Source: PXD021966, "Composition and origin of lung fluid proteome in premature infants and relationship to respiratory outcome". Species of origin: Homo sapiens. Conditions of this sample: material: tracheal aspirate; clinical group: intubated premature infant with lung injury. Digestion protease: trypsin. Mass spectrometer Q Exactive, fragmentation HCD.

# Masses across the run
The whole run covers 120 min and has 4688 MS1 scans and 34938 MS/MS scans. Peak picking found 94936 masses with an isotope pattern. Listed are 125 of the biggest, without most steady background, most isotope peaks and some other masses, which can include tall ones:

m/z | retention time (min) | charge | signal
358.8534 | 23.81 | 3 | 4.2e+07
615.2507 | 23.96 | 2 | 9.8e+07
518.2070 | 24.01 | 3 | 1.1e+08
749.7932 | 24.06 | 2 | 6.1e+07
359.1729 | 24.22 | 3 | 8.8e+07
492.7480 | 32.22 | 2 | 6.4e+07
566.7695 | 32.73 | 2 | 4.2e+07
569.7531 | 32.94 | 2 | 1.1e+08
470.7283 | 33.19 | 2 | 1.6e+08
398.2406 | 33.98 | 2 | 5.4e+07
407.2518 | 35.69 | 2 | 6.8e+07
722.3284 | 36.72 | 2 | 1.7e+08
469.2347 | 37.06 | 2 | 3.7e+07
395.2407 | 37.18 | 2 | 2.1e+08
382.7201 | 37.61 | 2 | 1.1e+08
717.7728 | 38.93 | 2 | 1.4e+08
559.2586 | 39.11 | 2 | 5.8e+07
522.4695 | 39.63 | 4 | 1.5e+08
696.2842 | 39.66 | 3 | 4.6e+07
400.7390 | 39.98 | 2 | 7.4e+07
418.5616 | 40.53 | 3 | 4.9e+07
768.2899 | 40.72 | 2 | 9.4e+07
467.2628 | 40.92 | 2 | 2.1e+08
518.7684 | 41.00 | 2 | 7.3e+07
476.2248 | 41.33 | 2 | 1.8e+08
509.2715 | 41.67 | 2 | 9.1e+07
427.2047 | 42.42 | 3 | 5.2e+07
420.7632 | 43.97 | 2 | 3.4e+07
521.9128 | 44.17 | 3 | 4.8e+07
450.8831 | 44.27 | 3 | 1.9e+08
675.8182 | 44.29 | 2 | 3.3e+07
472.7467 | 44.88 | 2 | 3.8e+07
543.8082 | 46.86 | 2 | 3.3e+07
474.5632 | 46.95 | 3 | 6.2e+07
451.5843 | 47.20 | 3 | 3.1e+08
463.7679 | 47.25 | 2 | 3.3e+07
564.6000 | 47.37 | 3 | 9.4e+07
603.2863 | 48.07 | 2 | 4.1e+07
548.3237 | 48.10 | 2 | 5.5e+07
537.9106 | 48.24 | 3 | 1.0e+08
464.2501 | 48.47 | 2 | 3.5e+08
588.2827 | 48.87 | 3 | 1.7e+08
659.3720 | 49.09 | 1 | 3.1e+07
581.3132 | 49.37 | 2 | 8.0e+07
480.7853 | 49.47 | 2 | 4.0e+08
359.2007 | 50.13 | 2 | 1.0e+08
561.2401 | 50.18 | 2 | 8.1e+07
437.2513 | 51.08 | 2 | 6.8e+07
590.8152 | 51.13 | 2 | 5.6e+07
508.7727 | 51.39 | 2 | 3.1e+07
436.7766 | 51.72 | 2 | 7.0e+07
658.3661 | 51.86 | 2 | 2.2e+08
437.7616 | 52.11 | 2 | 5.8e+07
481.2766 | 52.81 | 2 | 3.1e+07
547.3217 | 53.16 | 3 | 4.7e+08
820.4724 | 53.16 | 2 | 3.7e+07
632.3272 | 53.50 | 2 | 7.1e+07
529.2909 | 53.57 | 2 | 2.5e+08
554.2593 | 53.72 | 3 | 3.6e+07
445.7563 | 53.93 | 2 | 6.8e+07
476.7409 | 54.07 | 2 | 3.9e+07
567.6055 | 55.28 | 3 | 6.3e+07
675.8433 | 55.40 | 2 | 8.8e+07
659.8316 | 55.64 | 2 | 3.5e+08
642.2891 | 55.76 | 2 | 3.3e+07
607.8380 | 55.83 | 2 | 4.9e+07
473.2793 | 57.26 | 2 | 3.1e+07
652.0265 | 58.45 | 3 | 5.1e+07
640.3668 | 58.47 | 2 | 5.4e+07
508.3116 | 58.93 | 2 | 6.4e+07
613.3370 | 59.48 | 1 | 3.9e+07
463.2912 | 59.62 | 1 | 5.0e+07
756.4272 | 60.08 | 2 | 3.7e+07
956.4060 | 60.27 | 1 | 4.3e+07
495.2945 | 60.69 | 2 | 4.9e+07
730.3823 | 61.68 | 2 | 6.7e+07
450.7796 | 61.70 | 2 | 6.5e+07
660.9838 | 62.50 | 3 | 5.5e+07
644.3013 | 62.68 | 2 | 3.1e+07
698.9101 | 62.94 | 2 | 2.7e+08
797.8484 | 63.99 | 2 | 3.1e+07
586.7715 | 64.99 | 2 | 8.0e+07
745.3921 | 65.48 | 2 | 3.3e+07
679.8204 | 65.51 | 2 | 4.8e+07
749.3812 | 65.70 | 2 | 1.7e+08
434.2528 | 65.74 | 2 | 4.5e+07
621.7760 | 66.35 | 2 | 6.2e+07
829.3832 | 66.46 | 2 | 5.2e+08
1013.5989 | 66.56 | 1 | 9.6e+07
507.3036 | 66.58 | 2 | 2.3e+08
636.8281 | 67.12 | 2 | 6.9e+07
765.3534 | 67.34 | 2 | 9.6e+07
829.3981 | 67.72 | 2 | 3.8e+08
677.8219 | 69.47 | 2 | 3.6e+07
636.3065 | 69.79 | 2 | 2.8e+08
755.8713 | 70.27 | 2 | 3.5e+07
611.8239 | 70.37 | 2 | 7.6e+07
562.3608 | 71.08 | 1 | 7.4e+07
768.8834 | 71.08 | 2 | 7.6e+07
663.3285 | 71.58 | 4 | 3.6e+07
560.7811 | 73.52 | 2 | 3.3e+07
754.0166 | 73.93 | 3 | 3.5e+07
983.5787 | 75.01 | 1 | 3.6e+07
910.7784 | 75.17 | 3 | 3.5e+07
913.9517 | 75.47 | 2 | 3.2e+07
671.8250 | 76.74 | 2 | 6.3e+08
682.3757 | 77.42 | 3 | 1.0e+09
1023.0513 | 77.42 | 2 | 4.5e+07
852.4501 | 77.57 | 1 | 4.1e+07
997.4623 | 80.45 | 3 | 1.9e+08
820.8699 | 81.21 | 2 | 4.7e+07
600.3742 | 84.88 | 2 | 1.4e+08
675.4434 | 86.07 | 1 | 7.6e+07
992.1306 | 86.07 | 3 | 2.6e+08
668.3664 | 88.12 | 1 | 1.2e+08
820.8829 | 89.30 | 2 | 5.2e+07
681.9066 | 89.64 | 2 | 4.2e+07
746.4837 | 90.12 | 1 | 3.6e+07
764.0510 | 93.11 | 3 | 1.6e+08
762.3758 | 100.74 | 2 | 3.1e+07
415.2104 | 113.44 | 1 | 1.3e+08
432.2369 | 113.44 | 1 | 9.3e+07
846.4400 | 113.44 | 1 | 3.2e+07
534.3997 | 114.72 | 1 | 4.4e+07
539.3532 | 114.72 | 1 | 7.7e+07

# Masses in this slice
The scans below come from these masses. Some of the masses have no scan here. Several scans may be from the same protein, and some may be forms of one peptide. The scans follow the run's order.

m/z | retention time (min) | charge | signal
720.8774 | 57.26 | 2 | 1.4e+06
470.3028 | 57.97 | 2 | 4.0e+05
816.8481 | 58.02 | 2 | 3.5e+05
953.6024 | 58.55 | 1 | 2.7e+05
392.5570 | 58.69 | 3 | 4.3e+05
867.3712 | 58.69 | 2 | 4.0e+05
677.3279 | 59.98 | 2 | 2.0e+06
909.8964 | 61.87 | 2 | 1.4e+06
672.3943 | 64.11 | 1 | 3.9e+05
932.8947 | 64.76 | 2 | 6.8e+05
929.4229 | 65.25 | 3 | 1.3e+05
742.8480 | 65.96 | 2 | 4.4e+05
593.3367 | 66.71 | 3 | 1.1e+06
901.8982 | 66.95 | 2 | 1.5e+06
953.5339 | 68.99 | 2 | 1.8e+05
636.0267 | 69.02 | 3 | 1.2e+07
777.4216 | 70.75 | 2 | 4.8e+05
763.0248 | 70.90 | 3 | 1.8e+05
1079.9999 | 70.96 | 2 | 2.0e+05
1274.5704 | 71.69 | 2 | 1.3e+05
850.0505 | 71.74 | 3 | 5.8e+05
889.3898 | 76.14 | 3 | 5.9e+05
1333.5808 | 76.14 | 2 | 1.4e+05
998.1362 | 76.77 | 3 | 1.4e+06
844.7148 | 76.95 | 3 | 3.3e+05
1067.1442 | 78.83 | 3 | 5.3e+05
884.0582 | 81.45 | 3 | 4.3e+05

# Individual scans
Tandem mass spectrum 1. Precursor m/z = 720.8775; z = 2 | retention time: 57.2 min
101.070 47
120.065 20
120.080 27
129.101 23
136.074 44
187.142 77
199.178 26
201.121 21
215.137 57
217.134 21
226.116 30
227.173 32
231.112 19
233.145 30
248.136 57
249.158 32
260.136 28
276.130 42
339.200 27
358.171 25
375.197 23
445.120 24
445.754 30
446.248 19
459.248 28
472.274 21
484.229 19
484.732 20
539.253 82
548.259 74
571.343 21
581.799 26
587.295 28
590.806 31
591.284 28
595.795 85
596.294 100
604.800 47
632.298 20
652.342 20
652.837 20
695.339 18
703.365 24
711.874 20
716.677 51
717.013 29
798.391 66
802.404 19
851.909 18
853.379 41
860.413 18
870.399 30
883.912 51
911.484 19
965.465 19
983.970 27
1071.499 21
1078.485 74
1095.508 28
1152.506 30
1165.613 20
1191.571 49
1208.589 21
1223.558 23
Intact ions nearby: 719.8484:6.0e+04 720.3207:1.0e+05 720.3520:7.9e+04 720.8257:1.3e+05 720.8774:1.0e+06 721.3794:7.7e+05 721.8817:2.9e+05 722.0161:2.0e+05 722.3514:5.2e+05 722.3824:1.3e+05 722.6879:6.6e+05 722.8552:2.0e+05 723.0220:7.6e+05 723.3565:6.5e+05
Fragment assignments:
120.065 y1
233.145 y2
571.343 y5
1165.613 y10
276.130 b2
375.197 b3
632.298 b5
870.399 b7
484.229 b8++
1095.508 b9
548.259 b9++
1208.589 b10
604.800 b10++
215.137 y2-H2O
358.171 b3-NH3
853.379 b7-NH3
1078.485 b9-NH3
539.253 b9-H2O++
1191.571 b10-NH3
595.795 b10-H2O++
596.294 b10-NH3++
652.342 b11-H2O++
652.837 b11-NH3++
101.070 a1
248.136 a2
711.874 precursor-H2O++
199.178 int LL-CO
226.116 int PQ
227.173 int LL
339.200 int PQL
120.080 imm F
484.732 b8++ iso1
ID: QFVEQHTPQLLT [99%]
From: Pulmonary surfactant-associated protein B (SFTPB, P07988)

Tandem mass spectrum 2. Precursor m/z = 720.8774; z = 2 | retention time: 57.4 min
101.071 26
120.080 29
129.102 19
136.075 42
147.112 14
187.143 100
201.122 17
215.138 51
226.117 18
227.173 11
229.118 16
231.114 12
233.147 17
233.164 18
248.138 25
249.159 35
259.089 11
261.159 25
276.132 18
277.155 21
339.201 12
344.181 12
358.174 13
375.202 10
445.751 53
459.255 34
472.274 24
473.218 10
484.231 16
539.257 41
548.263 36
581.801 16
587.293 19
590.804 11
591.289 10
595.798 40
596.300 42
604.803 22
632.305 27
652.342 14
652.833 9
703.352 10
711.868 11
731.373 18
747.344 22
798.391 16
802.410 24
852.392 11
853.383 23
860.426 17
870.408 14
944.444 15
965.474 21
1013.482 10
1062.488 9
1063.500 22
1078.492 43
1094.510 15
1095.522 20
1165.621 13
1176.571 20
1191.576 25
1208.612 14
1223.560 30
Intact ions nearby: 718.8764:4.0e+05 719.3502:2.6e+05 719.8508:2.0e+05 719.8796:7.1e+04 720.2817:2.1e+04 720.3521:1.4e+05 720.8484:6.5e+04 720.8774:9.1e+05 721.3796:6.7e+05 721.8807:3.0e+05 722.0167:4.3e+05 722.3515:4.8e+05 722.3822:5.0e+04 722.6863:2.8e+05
Same precursor as scan 1 and at about the same time. Recurring here: that scan's b7, b8++, b9, b9++, b10, b10++, y2 and y10.
Fragment assignments:
233.147 y2
1165.621 y10
276.132 b2
375.202 b3
632.305 b5
870.408 b7
484.231 b8++
1095.522 b9
548.263 b9++
1208.612 b10
604.803 b10++
215.138 y2-H2O
358.174 b3-NH3
852.392 b7-H2O
853.383 b7-NH3
1078.492 b9-NH3
539.257 b9-H2O++
1191.576 b10-NH3
595.798 b10-H2O++
596.300 b10-NH3++
652.342 b11-H2O++
652.833 b11-NH3++
101.071 a1
248.138 a2
711.868 precursor-H2O++
201.122 int VE-CO
226.117 int PQ
227.173 int LL
229.118 int VE
339.201 int PQL
120.080 imm F
ID: QFVEQHTPQLLT [99%]
From: Pulmonary surfactant-associated protein B (SFTPB, P07988)

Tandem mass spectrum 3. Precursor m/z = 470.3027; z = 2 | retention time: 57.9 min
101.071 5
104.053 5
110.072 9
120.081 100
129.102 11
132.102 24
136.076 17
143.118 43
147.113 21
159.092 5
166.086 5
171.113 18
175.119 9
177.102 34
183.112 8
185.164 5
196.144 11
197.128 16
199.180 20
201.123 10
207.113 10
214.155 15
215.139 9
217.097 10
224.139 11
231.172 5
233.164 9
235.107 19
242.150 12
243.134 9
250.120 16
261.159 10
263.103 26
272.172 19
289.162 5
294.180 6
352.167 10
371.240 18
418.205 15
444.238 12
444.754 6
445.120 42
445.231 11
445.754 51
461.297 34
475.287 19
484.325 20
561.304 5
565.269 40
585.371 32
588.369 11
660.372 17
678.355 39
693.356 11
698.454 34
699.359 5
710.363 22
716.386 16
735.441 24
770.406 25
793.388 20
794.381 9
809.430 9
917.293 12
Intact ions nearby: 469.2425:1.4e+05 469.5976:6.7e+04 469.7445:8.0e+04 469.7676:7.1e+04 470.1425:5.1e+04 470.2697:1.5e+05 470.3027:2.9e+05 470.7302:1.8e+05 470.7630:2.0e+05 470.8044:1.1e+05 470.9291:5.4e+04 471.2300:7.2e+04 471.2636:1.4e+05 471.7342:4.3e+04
Fragment assignments:
175.119 y1
272.172 y2
371.240 y3
484.325 y4
585.371 y5
698.454 y6
242.150 b2
224.139 b2-H2O
101.071 a1
214.155 a2
461.297 precursor-H2O++
ID: QLLTLVPR [99%]
From: Pulmonary surfactant-associated protein B (SFTPB, P07988)

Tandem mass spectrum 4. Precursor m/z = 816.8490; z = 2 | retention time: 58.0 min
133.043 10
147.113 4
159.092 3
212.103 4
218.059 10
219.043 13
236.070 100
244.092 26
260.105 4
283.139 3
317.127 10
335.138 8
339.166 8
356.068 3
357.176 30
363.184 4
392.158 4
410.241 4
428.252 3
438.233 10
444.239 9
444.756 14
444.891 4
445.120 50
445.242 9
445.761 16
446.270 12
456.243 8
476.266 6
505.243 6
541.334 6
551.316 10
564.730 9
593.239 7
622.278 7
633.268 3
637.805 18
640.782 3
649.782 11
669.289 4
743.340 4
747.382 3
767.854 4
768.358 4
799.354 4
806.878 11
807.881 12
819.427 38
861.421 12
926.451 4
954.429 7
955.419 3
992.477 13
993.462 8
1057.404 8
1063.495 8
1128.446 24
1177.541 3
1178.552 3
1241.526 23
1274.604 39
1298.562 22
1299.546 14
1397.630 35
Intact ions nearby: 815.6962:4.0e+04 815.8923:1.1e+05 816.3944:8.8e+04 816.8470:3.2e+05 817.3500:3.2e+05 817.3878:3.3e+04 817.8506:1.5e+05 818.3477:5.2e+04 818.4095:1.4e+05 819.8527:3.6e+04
Fragment assignments:
236.070 y2
335.138 y3
392.158 y4
505.243 y5
1057.404 b9
1128.446 b10
564.730 b10++
1241.526 b11
1298.562 b12
649.782 b12++
1397.630 b13
218.059 y2-H2O
317.127 y3-H2O
640.782 b12-H2O++
133.043 imm C(cam)
159.092 imm W
ID: GWDAHTTC(cam)QALGVC(cam)G [85%]
From: Pulmonary surfactant-associated protein B (SFTPB, P07988)

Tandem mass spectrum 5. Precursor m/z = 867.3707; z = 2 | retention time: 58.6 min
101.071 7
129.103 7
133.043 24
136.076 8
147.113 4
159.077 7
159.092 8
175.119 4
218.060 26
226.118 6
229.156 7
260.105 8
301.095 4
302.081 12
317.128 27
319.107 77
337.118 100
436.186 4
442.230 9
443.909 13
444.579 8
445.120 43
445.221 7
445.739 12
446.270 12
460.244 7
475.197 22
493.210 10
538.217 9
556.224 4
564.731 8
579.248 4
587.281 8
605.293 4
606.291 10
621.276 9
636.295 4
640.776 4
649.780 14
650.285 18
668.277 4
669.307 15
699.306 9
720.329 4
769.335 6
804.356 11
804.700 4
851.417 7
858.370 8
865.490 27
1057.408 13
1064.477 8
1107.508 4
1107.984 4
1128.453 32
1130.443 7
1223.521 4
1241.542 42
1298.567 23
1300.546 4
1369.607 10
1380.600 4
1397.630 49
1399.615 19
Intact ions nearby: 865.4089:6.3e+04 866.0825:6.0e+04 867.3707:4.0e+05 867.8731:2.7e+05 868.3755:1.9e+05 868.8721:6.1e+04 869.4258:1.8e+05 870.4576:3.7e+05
Against scan 4, the neutral mass is about 101.04 Da heavier. Recurring here: that scan's b9, b10, b10++, b11, b12, b12++ and b13. Moved by the same mass: that scan's y2 to 337.118 (y3 here), y3 to 436.186 (y4 here), y4 to 493.210 (y5 here), y5 to 606.291 (y6 here).
Fragment assignments:
337.118 y3
436.186 y4
493.210 y5
606.291 y6
668.277 b6
769.335 b7
1057.408 b9
1128.453 b10
564.731 b10++
1241.542 b11
621.276 b11++
1298.567 b12
649.780 b12++
1397.630 b13
699.306 b13++
159.077 y2-H2O
319.107 y3-H2O
475.197 y5-H2O
556.224 b10-NH3++
1223.521 b11-H2O
640.776 b12-H2O++
1380.600 b13-NH3
858.370 precursor-H2O++
218.060 int C(cam)G
260.105 int VC(cam)
317.128 int GVC(cam)
101.071 imm Q
133.043 imm C(cam)
159.092 imm W
650.285 b12++ iso1
ID: GWDAHTTC(cam)QALGVC(cam)GT [90%]
From: Pulmonary surfactant-associated protein B (SFTPB, P07988)

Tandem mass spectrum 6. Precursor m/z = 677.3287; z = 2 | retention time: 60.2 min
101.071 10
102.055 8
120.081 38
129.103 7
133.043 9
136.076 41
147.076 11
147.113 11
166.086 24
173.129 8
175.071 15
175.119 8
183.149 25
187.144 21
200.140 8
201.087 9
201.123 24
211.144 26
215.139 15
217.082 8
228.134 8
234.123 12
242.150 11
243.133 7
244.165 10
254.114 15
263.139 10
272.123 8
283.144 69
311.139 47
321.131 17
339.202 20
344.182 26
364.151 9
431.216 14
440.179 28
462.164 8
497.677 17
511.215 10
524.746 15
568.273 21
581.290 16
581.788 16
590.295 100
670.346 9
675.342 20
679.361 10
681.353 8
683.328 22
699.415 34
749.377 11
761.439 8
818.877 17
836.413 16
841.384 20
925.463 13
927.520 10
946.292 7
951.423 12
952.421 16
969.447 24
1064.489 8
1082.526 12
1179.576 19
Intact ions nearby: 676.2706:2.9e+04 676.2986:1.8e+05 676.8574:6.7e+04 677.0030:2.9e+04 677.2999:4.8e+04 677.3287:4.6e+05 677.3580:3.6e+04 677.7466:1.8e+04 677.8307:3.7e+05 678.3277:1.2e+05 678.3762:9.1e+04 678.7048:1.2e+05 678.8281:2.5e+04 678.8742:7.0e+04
Fragment assignments:
344.182 y3
431.216 y4
568.273 y5
681.353 y6
841.384 y7
969.447 y8
1082.526 y9
1179.576 y10
590.295 y10++
175.071 b2
272.123 b3
951.423 y8-H2O
952.421 y8-NH3
581.290 y10-H2O++
581.788 y10-NH3++
254.114 b3-H2O
147.076 a2
339.202 int PLQ
749.377 int PLQC(cam)IH
101.071 imm Q
133.043 imm C(cam)
ID: SSPLQC(cam)IHSPDL [99%]
From: Pulmonary surfactant-associated protein B (SFTPB, P07988)

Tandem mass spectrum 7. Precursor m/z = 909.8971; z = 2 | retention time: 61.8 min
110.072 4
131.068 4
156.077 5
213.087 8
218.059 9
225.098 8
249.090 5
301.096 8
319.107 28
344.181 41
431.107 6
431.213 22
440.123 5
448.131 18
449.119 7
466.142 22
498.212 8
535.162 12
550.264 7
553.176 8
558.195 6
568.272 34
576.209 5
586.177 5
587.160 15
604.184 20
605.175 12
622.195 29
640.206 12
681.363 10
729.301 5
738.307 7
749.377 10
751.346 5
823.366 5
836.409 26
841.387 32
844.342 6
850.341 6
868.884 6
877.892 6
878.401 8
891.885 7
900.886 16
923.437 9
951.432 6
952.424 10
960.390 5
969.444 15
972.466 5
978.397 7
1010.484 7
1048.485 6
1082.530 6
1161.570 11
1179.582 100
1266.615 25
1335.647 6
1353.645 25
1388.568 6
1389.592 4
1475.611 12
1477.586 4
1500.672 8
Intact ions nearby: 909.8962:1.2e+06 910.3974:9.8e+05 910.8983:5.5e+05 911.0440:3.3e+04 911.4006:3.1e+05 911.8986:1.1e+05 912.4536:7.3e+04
Relative to scan 6, this peptide measures about 465.14 Da heavier. Recurring here: that scan's y3, y4, y5, y6, y7, y8, y9 and y10. Shifted by that mass: scan 6's b2 to 640.206 (b6 here).
Fragment assignments:
344.181 y3
431.213 y4
568.272 y5
681.363 y6
841.387 y7
969.444 y8
1082.530 y9
1179.582 y10
1266.615 y11
1353.645 y12
1500.672 y13
218.059 b2
319.107 b3
466.142 b4
553.176 b5
640.206 b6
850.341 b8
978.397 b9
1388.568 b12
1475.611 b13
738.307 b13++
844.342 b15++
550.264 y5-H2O
951.432 y8-H2O
952.424 y8-NH3
1161.570 y10-H2O
301.096 b3-H2O
448.131 b4-H2O
535.162 b5-H2O
576.209 b6-CH4SO
622.195 b6-H2O
960.390 b9-H2O
729.301 b13-H2O++
877.892 precursor-CH4SO++
900.886 precursor-H2O++
213.087 int PD
225.098 int HS
249.090 int TM(ox)
498.212 int C(cam)IHS
749.377 int PLQC(cam)IH
110.072 imm H
878.401 precursor-CH4SO++ iso1
ID: C(cam)GTM(ox)SSPLQC(cam)IHSPDL [99%]
From: Pulmonary surfactant-associated protein B (SFTPB, P07988)

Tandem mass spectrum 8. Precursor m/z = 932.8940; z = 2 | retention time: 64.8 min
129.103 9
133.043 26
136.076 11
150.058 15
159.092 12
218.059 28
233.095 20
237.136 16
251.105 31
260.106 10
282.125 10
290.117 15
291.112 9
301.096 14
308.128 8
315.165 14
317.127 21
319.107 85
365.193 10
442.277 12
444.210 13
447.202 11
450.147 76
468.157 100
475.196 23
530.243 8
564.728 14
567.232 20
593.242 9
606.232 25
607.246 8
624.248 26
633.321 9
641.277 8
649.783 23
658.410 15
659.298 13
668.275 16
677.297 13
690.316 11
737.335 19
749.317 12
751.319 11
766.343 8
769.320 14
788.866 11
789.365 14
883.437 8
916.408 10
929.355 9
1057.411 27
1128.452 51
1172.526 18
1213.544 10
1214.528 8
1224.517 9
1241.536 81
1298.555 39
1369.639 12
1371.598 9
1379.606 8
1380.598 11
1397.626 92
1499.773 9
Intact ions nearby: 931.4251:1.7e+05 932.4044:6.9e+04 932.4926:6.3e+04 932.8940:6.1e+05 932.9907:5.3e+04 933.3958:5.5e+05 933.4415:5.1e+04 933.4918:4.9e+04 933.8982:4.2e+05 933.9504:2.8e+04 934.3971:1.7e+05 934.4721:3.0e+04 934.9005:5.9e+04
Against scan 5, the neutral mass is about 131.05 Da heavier. The peaks in common include scan 5's b7, b9, b10, b10++, b11, b12, b12++ and b13. Shifted by that mass: that scan's y3 to 468.157 (y4 here), y5 to 624.248 (y6 here), y6 to 737.335 (y7 here).
Fragment assignments:
150.058 y1
251.105 y2
308.128 y3
468.157 y4
624.248 y6
737.335 y7
567.232 b5
668.275 b6
769.320 b7
929.355 b8
1057.411 b9
1128.452 b10
564.728 b10++
1241.536 b11
1298.555 b12
649.783 b12++
1397.626 b13
233.095 y2-H2O
290.117 y3-H2O
450.147 y4-H2O
606.232 y6-H2O
751.319 b7-H2O
1224.517 b11-NH3
1379.606 b13-H2O
1380.598 b13-NH3
690.316 b13-H2O++
1213.544 a11
218.059 int C(cam)G
260.106 int VC(cam)
301.096 int C(cam)GT-H2O
317.127 int GVC(cam)
319.107 int C(cam)GT
133.043 imm C(cam)
159.092 imm W
ID: GWDAHTTC(cam)QALGVC(cam)GTM [99%]
From: Pulmonary surfactant-associated protein B (SFTPB, P07988)

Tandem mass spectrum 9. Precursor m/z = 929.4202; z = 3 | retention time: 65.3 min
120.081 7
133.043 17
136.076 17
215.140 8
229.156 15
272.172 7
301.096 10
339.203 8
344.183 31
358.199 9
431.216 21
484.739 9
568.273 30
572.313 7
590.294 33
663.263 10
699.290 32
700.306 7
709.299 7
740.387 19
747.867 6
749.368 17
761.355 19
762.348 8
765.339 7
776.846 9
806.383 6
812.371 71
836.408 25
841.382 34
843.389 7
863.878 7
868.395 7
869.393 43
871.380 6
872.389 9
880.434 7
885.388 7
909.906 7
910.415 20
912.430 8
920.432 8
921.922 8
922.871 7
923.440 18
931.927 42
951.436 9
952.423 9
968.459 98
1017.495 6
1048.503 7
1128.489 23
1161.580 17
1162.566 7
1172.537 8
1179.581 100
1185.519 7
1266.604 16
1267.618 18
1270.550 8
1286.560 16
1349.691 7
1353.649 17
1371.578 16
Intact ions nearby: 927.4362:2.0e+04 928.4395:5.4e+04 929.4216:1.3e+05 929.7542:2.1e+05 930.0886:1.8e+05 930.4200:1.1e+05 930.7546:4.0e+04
Against scan 7, the neutral mass is about 967.46 Da heavier. Recurring here: scan 7's y3, y4, y5, y7, y10, y11 and y12. Shifted by that mass: that scan's b2 to 1185.519 (b11 here), b3 to 1286.560 (b12 here).
Fragment assignments:
344.183 y3
431.216 y4
568.273 y5
841.382 y7
1179.581 y10
590.294 y10++
1266.604 y11
1353.649 y12
909.906 y16++
699.290 b6
812.371 b7
869.393 b8
968.459 b9
484.739 b9++
1128.489 b10
1185.519 b11
1286.560 b12
1270.550 b23++
952.423 y8-NH3
1161.580 y10-H2O
1162.566 y10-NH3
951.436 b9-NH3
339.203 int PLQ
133.043 imm C(cam)
1267.618 y11 iso1
ID: HTTC(cam)QALGVC(cam)GTM(ox)SSPLQC(cam)IHSPDL [99%]
From: Pulmonary surfactant-associated protein B (SFTPB, P07988)

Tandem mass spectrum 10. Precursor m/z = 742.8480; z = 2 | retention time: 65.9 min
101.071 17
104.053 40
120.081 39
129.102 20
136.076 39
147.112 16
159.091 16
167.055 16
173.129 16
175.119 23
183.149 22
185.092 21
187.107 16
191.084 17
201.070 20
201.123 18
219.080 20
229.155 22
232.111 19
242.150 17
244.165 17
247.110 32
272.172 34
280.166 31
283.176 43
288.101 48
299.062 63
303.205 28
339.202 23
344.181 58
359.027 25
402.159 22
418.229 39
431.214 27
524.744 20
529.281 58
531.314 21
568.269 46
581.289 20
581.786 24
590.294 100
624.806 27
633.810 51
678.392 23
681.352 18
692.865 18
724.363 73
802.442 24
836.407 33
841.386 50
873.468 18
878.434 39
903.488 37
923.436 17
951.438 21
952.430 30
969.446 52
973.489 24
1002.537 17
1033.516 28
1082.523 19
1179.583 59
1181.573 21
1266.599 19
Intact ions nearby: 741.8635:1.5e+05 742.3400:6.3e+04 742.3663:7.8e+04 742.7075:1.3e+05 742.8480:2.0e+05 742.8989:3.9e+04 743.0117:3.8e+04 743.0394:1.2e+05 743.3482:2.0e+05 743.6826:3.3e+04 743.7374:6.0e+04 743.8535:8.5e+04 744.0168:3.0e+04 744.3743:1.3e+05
Relative to scan 6, this peptide measures about 131.04 Da heavier. Recurring here: that scan's y4, y5, y6, y7, y8, y9, y10 and y10++.
Fragment assignments:
344.181 y3
431.214 y4
568.269 y5
681.352 y6
841.386 y7
969.446 y8
1082.523 y9
1179.583 y10
590.294 y10++
1266.599 y11
633.810 y11++
219.080 b2
951.438 y8-H2O
952.430 y8-NH3
581.289 y10-H2O++
581.786 y10-NH3++
624.806 y11-H2O++
201.070 b2-H2O
288.101 b3-H2O
191.084 a2
339.202 int PLQ
101.071 imm Q
104.053 imm M
ID: MSSPLQC(cam)IHSPDL [99%]
From: Pulmonary surfactant-associated protein B (SFTPB, P07988)

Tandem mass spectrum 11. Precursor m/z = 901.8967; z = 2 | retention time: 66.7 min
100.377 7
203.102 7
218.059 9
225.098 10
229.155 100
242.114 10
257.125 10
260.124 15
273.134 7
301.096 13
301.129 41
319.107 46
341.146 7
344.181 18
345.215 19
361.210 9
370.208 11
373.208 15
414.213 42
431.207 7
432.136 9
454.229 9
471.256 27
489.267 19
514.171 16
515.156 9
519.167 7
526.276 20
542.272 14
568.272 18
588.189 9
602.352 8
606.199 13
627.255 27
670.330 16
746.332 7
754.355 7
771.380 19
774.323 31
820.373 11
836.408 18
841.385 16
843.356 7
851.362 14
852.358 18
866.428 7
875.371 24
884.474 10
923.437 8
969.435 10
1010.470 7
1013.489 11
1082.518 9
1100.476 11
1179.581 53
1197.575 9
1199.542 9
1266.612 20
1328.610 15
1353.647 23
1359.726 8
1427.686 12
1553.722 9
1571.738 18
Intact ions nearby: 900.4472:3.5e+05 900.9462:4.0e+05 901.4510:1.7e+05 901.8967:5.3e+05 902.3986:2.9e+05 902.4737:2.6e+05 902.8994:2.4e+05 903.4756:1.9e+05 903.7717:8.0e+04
Compared with scan 7, this peptide measures about 16.00 Da lighter. Recurring here: scan 7's y4, y5, y7, y8, y9, y10, y11 and y12.
Fragment assignments:
344.181 y3
431.207 y4
568.272 y5
841.385 y7
969.435 y8
1082.518 y9
1179.581 y10
1266.612 y11
1353.647 y12
218.059 b2
319.107 b3
301.096 b3-H2O
432.136 b4-H2O
519.167 b5-H2O
606.199 b6-H2O
ID: C(cam)GTMSSPLQC(cam)IHSPDL [99%]
From: Pulmonary surfactant-associated protein B (SFTPB, P07988)

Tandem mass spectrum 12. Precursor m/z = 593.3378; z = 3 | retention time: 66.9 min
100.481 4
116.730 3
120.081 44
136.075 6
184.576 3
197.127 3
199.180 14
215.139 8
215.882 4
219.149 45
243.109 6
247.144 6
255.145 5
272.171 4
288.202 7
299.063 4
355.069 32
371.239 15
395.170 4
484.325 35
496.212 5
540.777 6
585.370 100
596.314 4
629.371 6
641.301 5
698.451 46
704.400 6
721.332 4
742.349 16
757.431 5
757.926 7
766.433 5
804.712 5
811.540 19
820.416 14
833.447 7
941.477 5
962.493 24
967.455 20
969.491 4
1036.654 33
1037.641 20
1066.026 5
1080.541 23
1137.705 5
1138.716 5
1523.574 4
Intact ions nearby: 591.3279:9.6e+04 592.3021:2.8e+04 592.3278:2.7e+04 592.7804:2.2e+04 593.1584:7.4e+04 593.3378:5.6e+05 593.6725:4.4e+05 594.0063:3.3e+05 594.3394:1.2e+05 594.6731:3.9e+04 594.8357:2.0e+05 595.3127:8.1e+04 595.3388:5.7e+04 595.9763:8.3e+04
Relative to scan 3, this peptide measures about 838.40 Da heavier. Recurring here: scan 3's y2, y3, y4, y5 and y6. Shifted by that mass: that scan's b2 to 1080.541 (b9 here).
Fragment assignments:
272.171 y2
371.239 y3
484.325 y4
585.370 y5
698.451 y6
811.540 y7
1036.654 y9
1137.705 y10
766.433 y13++
247.144 b2
641.301 b5
742.349 b6
967.455 b8
1080.541 b9
540.777 b9++
255.145 y2-NH3
629.371 y11-NH3++
757.431 y13-H2O++
757.926 y13-NH3++
219.149 a2
197.127 int VP
215.139 int LT
395.170 int EQH
496.212 int EQHT
120.081 imm F
1138.716 y10 iso1
ID: FVEQHTPQLLTLVPR [99%]
From: Pulmonary surfactant-associated protein B (SFTPB, P07988)

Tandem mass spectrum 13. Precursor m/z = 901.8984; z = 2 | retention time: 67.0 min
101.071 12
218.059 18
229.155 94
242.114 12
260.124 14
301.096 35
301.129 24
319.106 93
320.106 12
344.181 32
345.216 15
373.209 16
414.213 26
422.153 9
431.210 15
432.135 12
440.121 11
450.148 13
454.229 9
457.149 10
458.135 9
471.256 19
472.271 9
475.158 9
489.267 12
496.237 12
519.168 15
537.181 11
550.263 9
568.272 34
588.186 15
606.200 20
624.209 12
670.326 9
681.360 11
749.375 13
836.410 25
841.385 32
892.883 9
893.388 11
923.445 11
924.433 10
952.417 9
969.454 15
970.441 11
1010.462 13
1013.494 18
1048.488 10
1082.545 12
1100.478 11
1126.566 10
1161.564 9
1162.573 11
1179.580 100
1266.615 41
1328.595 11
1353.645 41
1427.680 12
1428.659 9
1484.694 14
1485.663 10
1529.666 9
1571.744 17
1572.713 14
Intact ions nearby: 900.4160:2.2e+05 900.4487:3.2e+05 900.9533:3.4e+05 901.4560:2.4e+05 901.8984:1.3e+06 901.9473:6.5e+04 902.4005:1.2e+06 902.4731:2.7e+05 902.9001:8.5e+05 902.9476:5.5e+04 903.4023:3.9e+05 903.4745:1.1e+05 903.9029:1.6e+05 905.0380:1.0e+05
The same precursor as scan 11 and at about the same time. Shared peaks include that scan's y3, y4, y5, y7, y8, y10, y11 and y12.
Fragment assignments:
344.181 y3
431.210 y4
568.272 y5
681.360 y6
841.385 y7
969.454 y8
1179.580 y10
1266.615 y11
1353.645 y12
1484.694 y13
218.059 b2
319.106 b3
450.148 b4
537.181 b5
624.209 b6
550.263 y5-H2O
952.417 y8-NH3
1161.564 y10-H2O
301.096 b3-H2O
432.135 b4-H2O
519.168 b5-H2O
606.200 b6-H2O
422.153 a4
892.883 precursor-H2O++
893.388 precursor-NH3++
749.375 int PLQC(cam)IH
101.071 imm Q
1162.573 y10-H2O iso1
ID: C(cam)GTMSSPLQC(cam)IHSPDL [99%]
From: Pulmonary surfactant-associated protein B (SFTPB, P07988)

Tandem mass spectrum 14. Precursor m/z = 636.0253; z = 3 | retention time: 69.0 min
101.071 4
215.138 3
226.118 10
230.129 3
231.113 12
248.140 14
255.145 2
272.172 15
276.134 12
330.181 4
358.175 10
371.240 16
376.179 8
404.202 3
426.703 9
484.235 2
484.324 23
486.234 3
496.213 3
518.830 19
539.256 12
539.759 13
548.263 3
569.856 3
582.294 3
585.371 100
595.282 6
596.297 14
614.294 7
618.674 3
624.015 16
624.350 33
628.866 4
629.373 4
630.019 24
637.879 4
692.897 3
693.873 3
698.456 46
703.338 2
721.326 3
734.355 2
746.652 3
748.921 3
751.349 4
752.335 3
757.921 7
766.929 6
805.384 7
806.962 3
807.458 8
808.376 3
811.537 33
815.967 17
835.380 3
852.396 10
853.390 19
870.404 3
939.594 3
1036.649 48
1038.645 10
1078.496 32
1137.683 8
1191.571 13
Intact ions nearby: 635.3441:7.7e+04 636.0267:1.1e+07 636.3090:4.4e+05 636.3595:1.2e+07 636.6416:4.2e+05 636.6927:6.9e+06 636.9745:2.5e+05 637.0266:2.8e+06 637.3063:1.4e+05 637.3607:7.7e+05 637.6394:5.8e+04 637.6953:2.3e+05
Against scan 12, the neutral mass is about 128.06 Da heavier. Shared peaks include that scan's y2, y3, y4, y5, y6, y7 and y9. Shifted by that mass: scan 12's b6 to 870.404 (b7 here).
Fragment assignments:
272.172 y2
371.240 y3
484.324 y4
585.371 y5
698.456 y6
811.537 y7
939.594 y8
1036.649 y9
518.830 y9++
637.879 y11++
815.967 y14++
276.134 b2
870.404 b7
484.235 b8++
548.263 b9++
255.145 y2-NH3
629.373 y11-NH3++
757.921 y13-NH3++
806.962 y14-H2O++
807.458 y14-NH3++
358.175 b3-NH3
486.234 b4-H2O
614.294 b5-H2O
751.349 b6-H2O
752.335 b6-NH3
376.179 b6-H2O++
852.396 b7-H2O
853.390 b7-NH3
426.703 b7-H2O++
1078.496 b9-NH3
539.256 b9-H2O++
1191.571 b10-NH3
596.297 b10-NH3++
101.071 a1
248.140 a2
630.019 precursor-H2O+++
215.138 int LT
226.118 int PQ
496.213 int EQHT
539.759 b9-H2O++ iso1
ID: QFVEQHTPQLLTLVPR [99%]
From: Pulmonary surfactant-associated protein B (SFTPB, P07988)

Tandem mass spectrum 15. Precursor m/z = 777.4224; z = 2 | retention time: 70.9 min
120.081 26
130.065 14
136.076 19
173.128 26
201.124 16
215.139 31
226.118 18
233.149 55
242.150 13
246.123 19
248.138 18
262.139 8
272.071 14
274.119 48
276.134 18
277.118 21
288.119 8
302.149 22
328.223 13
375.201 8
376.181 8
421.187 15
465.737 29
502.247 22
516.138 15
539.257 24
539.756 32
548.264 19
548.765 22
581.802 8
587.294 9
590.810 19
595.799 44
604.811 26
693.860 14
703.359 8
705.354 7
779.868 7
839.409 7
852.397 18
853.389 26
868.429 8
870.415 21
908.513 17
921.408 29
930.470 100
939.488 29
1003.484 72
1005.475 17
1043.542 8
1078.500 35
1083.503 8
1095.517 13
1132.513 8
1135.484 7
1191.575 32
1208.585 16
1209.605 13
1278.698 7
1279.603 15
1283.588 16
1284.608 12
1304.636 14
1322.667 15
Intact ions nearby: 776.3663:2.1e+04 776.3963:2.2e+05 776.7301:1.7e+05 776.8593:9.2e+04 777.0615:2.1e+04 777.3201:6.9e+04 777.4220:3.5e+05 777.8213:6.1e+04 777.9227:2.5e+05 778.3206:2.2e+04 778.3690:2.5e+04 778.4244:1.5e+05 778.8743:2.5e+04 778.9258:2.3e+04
Relative to scan 1, this peptide measures about 113.09 Da heavier. The peaks in common include scan 1's b2, b3, b7, b9, b9++ and b10++. Shifted by that mass: that scan's y1 to 233.149 (y2 here), y10 to 1278.698 (y11 here).
Fragment assignments:
233.149 y2
1278.698 y11
276.134 b2
375.201 b3
870.415 b7
1095.517 b9
548.264 b9++
604.811 b10++
215.139 y2-H2O
328.223 y3-H2O
581.802 y10-NH3++
376.181 b6-H2O++
852.397 b7-H2O
853.389 b7-NH3
1078.500 b9-NH3
539.257 b9-H2O++
1191.575 b10-NH3
595.799 b10-H2O++
703.359 b12-NH3++
248.138 a2
120.081 imm F
539.756 b9-H2O++ iso1
548.765 b9++ iso1
ID: QFVEQHTPQLLTL [99%]
From: Pulmonary surfactant-associated protein B (SFTPB, P07988)

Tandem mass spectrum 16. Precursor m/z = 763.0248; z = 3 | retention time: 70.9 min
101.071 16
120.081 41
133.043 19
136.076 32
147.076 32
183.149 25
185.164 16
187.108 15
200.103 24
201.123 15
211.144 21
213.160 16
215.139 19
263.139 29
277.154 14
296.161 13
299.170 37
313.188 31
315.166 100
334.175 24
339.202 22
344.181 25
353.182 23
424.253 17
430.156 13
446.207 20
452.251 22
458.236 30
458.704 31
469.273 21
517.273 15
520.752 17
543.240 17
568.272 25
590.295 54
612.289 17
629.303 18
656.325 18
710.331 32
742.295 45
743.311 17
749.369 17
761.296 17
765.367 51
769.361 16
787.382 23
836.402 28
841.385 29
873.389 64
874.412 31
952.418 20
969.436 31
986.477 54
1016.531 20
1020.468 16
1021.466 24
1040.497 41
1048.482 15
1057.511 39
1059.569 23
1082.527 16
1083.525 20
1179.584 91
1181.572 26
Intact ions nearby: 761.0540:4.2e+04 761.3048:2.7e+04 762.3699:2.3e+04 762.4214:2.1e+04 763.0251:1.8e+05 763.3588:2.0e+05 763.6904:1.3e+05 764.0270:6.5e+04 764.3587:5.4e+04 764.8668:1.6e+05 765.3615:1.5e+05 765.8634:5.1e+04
Against scan 7, the neutral mass is about 468.27 Da heavier. Shared peaks include that scan's y3, y5, y7, y8, y9 and y10. Moved by the same mass: that scan's b3 to 787.382 (b8 here).
Fragment assignments:
344.181 y3
568.272 y5
841.385 y7
969.436 y8
1082.527 y9
1179.584 y10
590.295 y10++
200.103 b2
313.188 b3
469.273 b5
629.303 b6
787.382 b8
952.418 y8-NH3
296.161 b3-NH3
353.182 b4-NH3
452.251 b5-NH3
612.289 b6-NH3
769.361 b8-H2O
101.071 a1
339.202 int PLQ
133.043 imm C(cam)
1083.525 y9 iso1
ID: QALGVC(cam)GTM(ox)SSPLQC(cam)IHSPDL [99%]
From: Pulmonary surfactant-associated protein B (SFTPB, P07988)

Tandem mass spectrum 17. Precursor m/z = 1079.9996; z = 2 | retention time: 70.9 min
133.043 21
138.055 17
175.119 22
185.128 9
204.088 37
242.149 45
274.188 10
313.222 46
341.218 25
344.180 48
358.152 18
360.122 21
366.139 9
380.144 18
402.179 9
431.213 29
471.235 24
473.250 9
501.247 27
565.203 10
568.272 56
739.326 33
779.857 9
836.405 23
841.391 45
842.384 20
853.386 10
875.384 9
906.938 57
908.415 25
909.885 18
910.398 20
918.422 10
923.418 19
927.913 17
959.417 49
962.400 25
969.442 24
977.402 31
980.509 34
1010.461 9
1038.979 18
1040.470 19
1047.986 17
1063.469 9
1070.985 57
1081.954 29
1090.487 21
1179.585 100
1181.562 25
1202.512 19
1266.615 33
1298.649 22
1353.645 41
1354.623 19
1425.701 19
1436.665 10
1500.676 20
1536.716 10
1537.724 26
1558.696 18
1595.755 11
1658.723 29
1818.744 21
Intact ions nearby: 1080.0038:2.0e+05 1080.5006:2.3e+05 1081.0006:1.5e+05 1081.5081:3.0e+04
Against scan 16, this peptide measures about 128.07 Da lighter. Shared peaks include scan 16's y3, y5, y7, y8 and y10. Moved by the same mass: scan 16's b6 to 501.247 (b5 here).
Fragment assignments:
344.180 y3
431.213 y4
568.272 y5
841.391 y7
969.442 y8
1179.585 y10
1266.615 y11
1353.645 y12
1500.676 y13
909.885 y16++
959.417 y17++
185.128 b2
242.149 b3
341.218 b4
501.247 b5
908.415 b17++
1537.724 y14-CH4SO
875.384 b9-H2O
962.400 b10-H2O
313.222 a4
473.250 a5
1070.985 precursor-H2O++
402.179 int LQC(cam)
133.043 imm C(cam)
ID: ALGVC(cam)GTM(ox)SSPLQC(cam)IHSPDL [99%]
From: Pulmonary surfactant-associated protein B (SFTPB, P07988)

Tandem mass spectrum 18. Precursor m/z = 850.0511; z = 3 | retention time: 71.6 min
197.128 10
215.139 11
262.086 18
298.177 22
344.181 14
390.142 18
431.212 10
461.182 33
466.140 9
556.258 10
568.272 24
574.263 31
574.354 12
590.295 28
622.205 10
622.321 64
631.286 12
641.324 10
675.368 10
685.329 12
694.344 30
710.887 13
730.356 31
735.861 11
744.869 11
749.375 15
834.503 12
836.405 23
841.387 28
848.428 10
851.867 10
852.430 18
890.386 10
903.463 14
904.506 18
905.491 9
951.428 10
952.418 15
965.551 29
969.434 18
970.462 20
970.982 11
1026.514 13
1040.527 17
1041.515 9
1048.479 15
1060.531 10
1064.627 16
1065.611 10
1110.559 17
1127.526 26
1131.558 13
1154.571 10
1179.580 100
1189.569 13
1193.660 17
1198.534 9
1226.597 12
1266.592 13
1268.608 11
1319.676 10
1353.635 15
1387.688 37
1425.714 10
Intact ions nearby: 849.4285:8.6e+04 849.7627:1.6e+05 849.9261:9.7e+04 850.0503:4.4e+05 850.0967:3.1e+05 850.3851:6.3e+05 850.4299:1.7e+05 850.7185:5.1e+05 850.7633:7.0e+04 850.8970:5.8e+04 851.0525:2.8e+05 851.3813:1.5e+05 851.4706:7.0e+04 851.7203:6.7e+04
Compared with scan 9, this peptide measures about 238.11 Da lighter. Shared peaks include that scan's y3, y4, y5, y7, y10, y10++ and y12. Shifted by that mass: that scan's b6 to 461.182 (b4 here), b7 to 574.263 (b5 here), b8 to 631.286 (b6 here), b9 to 730.356 (b7 here), b10 to 890.386 (b8 here).
Fragment assignments:
344.181 y3
431.212 y4
568.272 y5
841.387 y7
969.434 y8
1179.580 y10
590.295 y10++
1353.635 y12
262.086 b2
390.142 b3
461.182 b4
574.263 b5
631.286 b6
730.356 b7
890.386 b8
951.428 y8-H2O
952.418 y8-NH3
556.258 b5-H2O
298.177 int SPL
466.140 int C(cam)GTM(ox)
749.375 int PLQC(cam)IH
ID: TC(cam)QALGVC(cam)GTM(ox)SSPLQC(cam)IHSPDL [99%]
From: Pulmonary surfactant-associated protein B (SFTPB, P07988)

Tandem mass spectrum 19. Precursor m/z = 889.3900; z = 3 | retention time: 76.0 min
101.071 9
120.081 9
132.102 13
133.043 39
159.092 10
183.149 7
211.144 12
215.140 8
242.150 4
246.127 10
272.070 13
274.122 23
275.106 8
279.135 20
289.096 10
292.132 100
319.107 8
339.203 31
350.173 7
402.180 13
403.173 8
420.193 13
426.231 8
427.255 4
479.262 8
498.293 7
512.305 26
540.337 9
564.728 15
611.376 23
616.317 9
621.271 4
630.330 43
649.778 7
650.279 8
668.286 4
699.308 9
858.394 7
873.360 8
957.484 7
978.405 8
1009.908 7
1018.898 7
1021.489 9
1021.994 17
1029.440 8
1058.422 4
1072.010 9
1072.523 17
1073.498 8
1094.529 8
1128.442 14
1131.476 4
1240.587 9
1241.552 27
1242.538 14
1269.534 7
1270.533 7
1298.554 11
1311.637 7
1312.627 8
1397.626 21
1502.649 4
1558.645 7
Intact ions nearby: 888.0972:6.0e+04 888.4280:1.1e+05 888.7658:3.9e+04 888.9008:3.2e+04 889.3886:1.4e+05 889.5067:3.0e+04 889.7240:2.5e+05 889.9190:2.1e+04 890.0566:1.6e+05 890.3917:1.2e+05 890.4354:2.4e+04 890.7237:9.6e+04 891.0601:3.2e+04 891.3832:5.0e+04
Against scan 8, this peptide measures about 801.37 Da heavier. The peaks in common include scan 8's b6, b10, b10++, b11, b12, b12++ and b13. Moved by the same mass: scan 8's y4 to 1269.534 (y11 here).
Fragment assignments:
132.102 y1
292.132 y2
420.193 y3
630.330 y5
1269.534 y11
668.286 b6
1128.442 b10
564.728 b10++
1241.552 b11
621.271 b11++
1298.554 b12
649.778 b12++
1397.626 b13
699.308 b13++
1018.898 b19++
274.122 y2-H2O
402.180 y3-H2O
403.173 y3-NH3
650.279 b6-H2O
1009.908 b19-H2O++
1058.422 b20-H2O++
183.149 int PL-CO
211.144 int PL
242.150 int LQ
289.096 int C(cam)Q
319.107 int C(cam)GT
339.203 int PLQ
101.071 imm Q
133.043 imm C(cam)
159.092 imm W
1270.533 y11 iso1
ID: GWDAHTTC(cam)QALGVC(cam)GTM(ox)SSPLQC(cam)I [90%]
From: Pulmonary surfactant-associated protein B (SFTPB, P07988)

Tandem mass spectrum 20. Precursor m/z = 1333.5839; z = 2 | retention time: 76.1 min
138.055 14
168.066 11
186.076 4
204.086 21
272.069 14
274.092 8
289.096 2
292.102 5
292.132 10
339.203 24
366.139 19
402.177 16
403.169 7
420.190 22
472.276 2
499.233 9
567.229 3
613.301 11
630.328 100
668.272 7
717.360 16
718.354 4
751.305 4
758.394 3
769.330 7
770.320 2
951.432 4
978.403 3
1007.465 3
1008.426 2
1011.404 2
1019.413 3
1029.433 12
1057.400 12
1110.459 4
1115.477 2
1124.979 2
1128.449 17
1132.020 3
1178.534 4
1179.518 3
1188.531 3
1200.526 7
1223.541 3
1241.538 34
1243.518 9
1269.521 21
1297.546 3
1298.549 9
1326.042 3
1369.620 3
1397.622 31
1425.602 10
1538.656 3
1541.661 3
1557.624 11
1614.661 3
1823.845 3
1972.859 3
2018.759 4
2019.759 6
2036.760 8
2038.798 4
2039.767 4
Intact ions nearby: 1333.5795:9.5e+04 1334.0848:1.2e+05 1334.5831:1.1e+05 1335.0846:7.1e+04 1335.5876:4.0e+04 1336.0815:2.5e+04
Same neutral mass as scan 19, in a different charge state and at about the same time. Shared peaks include scan 19's b10, b11, b12, b13, y2, y3, y5 and y11.
Fragment assignments:
292.132 y2
420.190 y3
630.328 y5
717.360 y6
951.432 y8
1269.521 y11
1425.602 y13
567.229 b5
668.272 b6
769.330 b7
1057.400 b9
1128.449 b10
1241.538 b11
1298.549 b12
1397.622 b13
1614.661 b15
402.177 y3-H2O
403.169 y3-NH3
613.301 y5-NH3
751.305 b7-H2O
1110.459 b10-H2O
1223.541 b11-H2O
770.320 b14-H2O++
2019.759 b19-NH3
1115.477 b21-NH3++
1179.518 b22-NH3++
1369.620 a13
289.096 int C(cam)Q
339.203 int PLQ
499.233 int PLQC(cam)
ID: GWDAHTTC(cam)QALGVC(cam)GTM(ox)SSPLQC(cam)I [99%]
From: Pulmonary surfactant-associated protein B (SFTPB, P07988)

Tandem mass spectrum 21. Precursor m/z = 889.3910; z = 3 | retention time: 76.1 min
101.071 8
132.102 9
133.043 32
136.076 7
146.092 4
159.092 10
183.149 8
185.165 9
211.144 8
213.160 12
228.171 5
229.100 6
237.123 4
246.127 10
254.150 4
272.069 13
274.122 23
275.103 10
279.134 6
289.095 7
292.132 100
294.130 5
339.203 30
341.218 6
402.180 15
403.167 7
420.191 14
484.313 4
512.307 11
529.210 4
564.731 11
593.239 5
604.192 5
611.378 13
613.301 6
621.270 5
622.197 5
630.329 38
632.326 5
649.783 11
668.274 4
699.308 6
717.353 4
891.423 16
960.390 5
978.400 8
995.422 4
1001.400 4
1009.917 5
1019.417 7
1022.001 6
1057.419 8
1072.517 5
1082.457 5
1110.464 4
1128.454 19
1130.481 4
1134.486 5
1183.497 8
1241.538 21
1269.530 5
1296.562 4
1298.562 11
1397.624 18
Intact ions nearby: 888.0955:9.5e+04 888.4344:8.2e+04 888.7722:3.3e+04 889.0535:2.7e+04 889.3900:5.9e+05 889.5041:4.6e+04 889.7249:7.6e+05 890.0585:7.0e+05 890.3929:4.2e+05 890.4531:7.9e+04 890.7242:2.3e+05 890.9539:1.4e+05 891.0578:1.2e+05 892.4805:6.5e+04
Same neutral mass as scan 20, in a different charge state and at about the same time. Shared peaks include scan 20's b11, b12, b13, y2, y3, y5, y6 and y11.
Fragment assignments:
132.102 y1
292.132 y2
420.191 y3
630.329 y5
717.353 y6
1269.530 y11
668.274 b6
1057.419 b9
529.210 b9++
1128.454 b10
564.731 b10++
1241.538 b11
621.270 b11++
1298.562 b12
649.783 b12++
1397.624 b13
699.308 b13++
274.122 y2-H2O
402.180 y3-H2O
403.167 y3-NH3
613.301 y5-NH3
1296.562 y23-NH3++
1009.917 b19-H2O++
183.149 int PL-CO
211.144 int PL
289.095 int C(cam)Q
339.203 int PLQ
341.218 int ALGV
101.071 imm Q
133.043 imm C(cam)
159.092 imm W
ID: GWDAHTTC(cam)QALGVC(cam)GTM(ox)SSPLQC(cam)I [90%]
From: Pulmonary surfactant-associated protein B (SFTPB, P07988)

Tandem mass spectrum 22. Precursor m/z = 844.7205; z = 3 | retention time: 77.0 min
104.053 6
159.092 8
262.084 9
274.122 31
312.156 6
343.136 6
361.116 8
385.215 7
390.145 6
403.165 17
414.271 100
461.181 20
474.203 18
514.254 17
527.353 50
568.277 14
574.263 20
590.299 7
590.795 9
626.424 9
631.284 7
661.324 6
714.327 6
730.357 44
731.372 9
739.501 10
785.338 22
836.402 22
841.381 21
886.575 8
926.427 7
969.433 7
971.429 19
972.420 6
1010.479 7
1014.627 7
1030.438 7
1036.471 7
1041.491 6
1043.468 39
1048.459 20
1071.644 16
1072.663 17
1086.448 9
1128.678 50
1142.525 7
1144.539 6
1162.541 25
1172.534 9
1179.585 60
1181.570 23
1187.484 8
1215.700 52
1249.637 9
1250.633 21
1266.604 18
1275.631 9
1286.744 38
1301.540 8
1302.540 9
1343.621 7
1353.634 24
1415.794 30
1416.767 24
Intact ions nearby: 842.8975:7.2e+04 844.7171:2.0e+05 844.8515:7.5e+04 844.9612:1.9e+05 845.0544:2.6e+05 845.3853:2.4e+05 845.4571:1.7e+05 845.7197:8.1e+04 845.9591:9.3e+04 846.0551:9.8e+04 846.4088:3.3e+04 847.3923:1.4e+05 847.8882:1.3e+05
Against scan 18, the neutral mass is about 15.99 Da lighter. Shared peaks include that scan's b6, b7, y5, y7, y8, y10, y10++ and y12.
Fragment assignments:
568.277 y5
841.381 y7
969.433 y8
1179.585 y10
590.299 y10++
1266.604 y11
1353.634 y12
1036.471 y19++
262.084 b2
390.145 b3
461.181 b4
574.263 b5
631.284 b6
730.357 b7
1048.459 b10
1162.541 y10-NH3
971.429 y18-NH3++
1030.438 b10-H2O
403.165 int MSSP
104.053 imm M
590.795 y10++ iso1
ID: TC(cam)QALGVC(cam)GTMSSPLQC(cam)IHSPDL [99%]
From: Pulmonary surfactant-associated protein B (SFTPB, P07988)

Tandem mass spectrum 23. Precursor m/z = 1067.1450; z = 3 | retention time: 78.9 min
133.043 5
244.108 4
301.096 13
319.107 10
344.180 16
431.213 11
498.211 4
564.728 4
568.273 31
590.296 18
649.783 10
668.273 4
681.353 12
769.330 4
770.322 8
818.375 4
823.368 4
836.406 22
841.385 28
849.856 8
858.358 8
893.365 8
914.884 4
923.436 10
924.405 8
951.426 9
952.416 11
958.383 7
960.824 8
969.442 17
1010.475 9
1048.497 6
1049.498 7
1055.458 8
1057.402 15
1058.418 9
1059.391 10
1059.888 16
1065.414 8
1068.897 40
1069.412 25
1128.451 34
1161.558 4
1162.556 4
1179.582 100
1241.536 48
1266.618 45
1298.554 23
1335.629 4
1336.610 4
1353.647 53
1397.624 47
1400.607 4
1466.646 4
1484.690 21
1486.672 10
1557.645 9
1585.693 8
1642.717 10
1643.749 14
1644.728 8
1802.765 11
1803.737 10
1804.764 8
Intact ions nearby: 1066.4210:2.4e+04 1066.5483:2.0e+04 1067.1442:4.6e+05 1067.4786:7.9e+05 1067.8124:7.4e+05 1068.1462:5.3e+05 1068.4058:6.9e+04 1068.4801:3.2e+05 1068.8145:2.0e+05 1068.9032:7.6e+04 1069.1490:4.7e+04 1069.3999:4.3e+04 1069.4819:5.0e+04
Against scan 22, this peptide measures about 667.27 Da heavier. Recurring here: scan 22's y5, y7, y8, y10, y10++, y11 and y12. Moved by the same mass: scan 22's b3 to 1057.402 (b9 here), b4 to 1128.451 (b10 here), b5 to 1241.536 (b11 here), b6 to 1298.554 (b12 here), b7 to 1397.624 (b13 here).
Fragment assignments:
344.180 y3
431.213 y4
568.273 y5
681.353 y6
841.385 y7
969.442 y8
1179.582 y10
590.296 y10++
1266.618 y11
1353.647 y12
1484.690 y13
1802.765 y16
951.426 y17++
244.108 b2
668.273 b6
769.330 b7
1057.402 b9
1128.451 b10
564.728 b10++
1241.536 b11
1298.554 b12
649.783 b12++
1397.624 b13
1557.645 b14
858.358 b16++
823.368 y7-H2O
952.416 y8-NH3
1161.558 y10-H2O
1162.556 y10-NH3
1335.629 y12-H2O
1336.610 y12-NH3
770.322 b14-H2O++
849.856 b16-NH3++
914.884 b17-H2O++
958.383 b18-H2O++
301.096 int C(cam)GT-H2O
319.107 int C(cam)GT
498.211 int C(cam)IHS
133.043 imm C(cam)
ID: GWDAHTTC(cam)QALGVC(cam)GTMSSPLQC(cam)IHSPDL [99%]
From: Pulmonary surfactant-associated protein B (SFTPB, P07988)

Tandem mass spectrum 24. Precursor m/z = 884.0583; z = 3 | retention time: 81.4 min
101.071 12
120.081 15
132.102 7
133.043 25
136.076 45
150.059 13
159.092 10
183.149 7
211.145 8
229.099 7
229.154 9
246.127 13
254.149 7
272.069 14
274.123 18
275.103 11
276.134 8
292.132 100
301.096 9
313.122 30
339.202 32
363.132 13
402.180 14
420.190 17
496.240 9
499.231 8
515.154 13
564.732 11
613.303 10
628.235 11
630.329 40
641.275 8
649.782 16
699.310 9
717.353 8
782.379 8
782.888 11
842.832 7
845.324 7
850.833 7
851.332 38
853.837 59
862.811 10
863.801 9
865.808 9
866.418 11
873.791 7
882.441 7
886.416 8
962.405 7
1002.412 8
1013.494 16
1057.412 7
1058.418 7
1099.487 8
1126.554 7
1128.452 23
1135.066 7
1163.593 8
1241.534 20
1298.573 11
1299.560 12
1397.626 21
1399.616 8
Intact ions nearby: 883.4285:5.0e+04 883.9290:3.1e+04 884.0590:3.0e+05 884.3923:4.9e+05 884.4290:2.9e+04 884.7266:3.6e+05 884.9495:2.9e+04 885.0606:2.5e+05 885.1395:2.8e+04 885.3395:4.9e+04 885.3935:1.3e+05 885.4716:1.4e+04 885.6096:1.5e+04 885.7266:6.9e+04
Relative to scan 19, this peptide measures about 16.00 Da lighter. The peaks in common include that scan's b12, b12++, b13, b13++, y1, y2, y3 and y5.
Fragment assignments:
132.102 y1
292.132 y2
420.190 y3
630.329 y5
717.353 y6
1057.412 b9
1128.452 b10
564.732 b10++
1241.534 b11
1298.573 b12
649.782 b12++
1397.626 b13
699.310 b13++
274.123 y2-H2O
402.180 y3-H2O
613.303 y5-NH3
641.275 b12-NH3++
1002.412 b19-NH3++
339.202 int PLQ
363.132 int TTC(cam)
499.231 int PLQC(cam)
101.071 imm Q
133.043 imm C(cam)
159.092 imm W
1058.418 b9 iso1
ID: GWDAHTTC(cam)QALGVC(cam)GTMSSPLQC(cam)I [90%]
From: Pulmonary surfactant-associated protein B (SFTPB, P07988)

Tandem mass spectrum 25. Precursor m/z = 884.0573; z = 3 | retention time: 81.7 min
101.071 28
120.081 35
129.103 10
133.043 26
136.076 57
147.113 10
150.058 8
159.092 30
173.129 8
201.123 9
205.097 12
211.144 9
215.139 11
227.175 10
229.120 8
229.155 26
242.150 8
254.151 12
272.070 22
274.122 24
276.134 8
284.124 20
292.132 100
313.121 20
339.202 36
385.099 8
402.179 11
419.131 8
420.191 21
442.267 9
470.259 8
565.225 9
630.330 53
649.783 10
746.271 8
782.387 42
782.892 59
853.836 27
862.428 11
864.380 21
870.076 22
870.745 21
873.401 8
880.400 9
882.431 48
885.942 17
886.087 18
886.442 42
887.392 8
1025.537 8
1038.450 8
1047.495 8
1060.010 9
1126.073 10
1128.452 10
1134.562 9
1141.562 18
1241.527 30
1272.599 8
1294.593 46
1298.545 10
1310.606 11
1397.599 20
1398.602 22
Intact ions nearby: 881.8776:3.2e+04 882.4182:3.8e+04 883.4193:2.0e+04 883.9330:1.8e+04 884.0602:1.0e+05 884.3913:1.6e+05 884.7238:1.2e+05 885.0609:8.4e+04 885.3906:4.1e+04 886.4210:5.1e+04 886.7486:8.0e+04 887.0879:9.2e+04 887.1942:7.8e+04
The same precursor as scan 24 and at about the same time. Recurring here: scan 24's b10, b11, b12, b12++, b13, y2, y3 and y5.
Fragment assignments:
292.132 y2
420.191 y3
630.330 y5
284.124 b5++
1128.452 b10
1241.527 b11
1298.545 b12
649.783 b12++
1397.599 b13
274.122 y2-H2O
402.179 y3-H2O
242.150 int ALG
339.202 int PLQ
101.071 imm Q
133.043 imm C(cam)
159.092 imm W
1398.602 b13 iso1
ID: GWDAHTTC(cam)QALGVC(cam)GTMSSPLQC(cam)I [90%]
From: Pulmonary surfactant-associated protein B (SFTPB, P07988)

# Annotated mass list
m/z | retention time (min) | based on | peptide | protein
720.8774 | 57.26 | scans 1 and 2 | QFVEQHTPQLLT | SFTPB
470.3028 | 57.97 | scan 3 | QLLTLVPR | SFTPB
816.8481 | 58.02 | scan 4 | GWDAHTTC(cam)QALGVC(cam)G | SFTPB
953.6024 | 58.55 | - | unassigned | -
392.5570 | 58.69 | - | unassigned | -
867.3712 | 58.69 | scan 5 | GWDAHTTC(cam)QALGVC(cam)GT | SFTPB
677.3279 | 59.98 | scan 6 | SSPLQC(cam)IHSPDL | SFTPB
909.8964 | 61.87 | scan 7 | C(cam)GTM(ox)SSPLQC(cam)IHSPDL | SFTPB
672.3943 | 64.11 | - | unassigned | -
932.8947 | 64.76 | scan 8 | GWDAHTTC(cam)QALGVC(cam)GTM | SFTPB
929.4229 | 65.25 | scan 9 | HTTC(cam)QALGVC(cam)GTM(ox)SSPLQC(cam)IHSPDL | SFTPB
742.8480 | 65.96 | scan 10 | MSSPLQC(cam)IHSPDL | SFTPB
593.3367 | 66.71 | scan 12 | FVEQHTPQLLTLVPR | SFTPB
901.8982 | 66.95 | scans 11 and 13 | C(cam)GTMSSPLQC(cam)IHSPDL | SFTPB
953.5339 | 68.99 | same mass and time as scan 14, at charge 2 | QFVEQHTPQLLTLVPR | SFTPB
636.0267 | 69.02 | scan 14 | QFVEQHTPQLLTLVPR | SFTPB
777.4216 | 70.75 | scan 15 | QFVEQHTPQLLTL | SFTPB
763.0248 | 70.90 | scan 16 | QALGVC(cam)GTM(ox)SSPLQC(cam)IHSPDL | SFTPB
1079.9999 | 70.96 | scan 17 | ALGVC(cam)GTM(ox)SSPLQC(cam)IHSPDL | SFTPB
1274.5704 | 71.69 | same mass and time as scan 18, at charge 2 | TC(cam)QALGVC(cam)GTM(ox)SSPLQC(cam)IHSPDL | SFTPB
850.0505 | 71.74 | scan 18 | TC(cam)QALGVC(cam)GTM(ox)SSPLQC(cam)IHSPDL | SFTPB
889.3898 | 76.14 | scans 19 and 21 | GWDAHTTC(cam)QALGVC(cam)GTM(ox)SSPLQC(cam)I | SFTPB
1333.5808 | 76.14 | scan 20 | GWDAHTTC(cam)QALGVC(cam)GTM(ox)SSPLQC(cam)I | SFTPB
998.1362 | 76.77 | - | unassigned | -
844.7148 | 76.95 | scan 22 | TC(cam)QALGVC(cam)GTMSSPLQC(cam)IHSPDL | SFTPB
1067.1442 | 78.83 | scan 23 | GWDAHTTC(cam)QALGVC(cam)GTMSSPLQC(cam)IHSPDL | SFTPB
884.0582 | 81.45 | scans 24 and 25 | GWDAHTTC(cam)QALGVC(cam)GTMSSPLQC(cam)I | SFTPB

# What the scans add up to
- Scans 1, 2, 3, 4, 5, 6, 7, 8, 9, 10, 11, 12, 13, 14, 15, 16, 17, 18, 19, 20, 21, 22, 23, 24 and 25: 17 peptides of Pulmonary surfactant-associated protein B (SFTPB, P07988). These scans cover residues 337-381 of its 381 residues.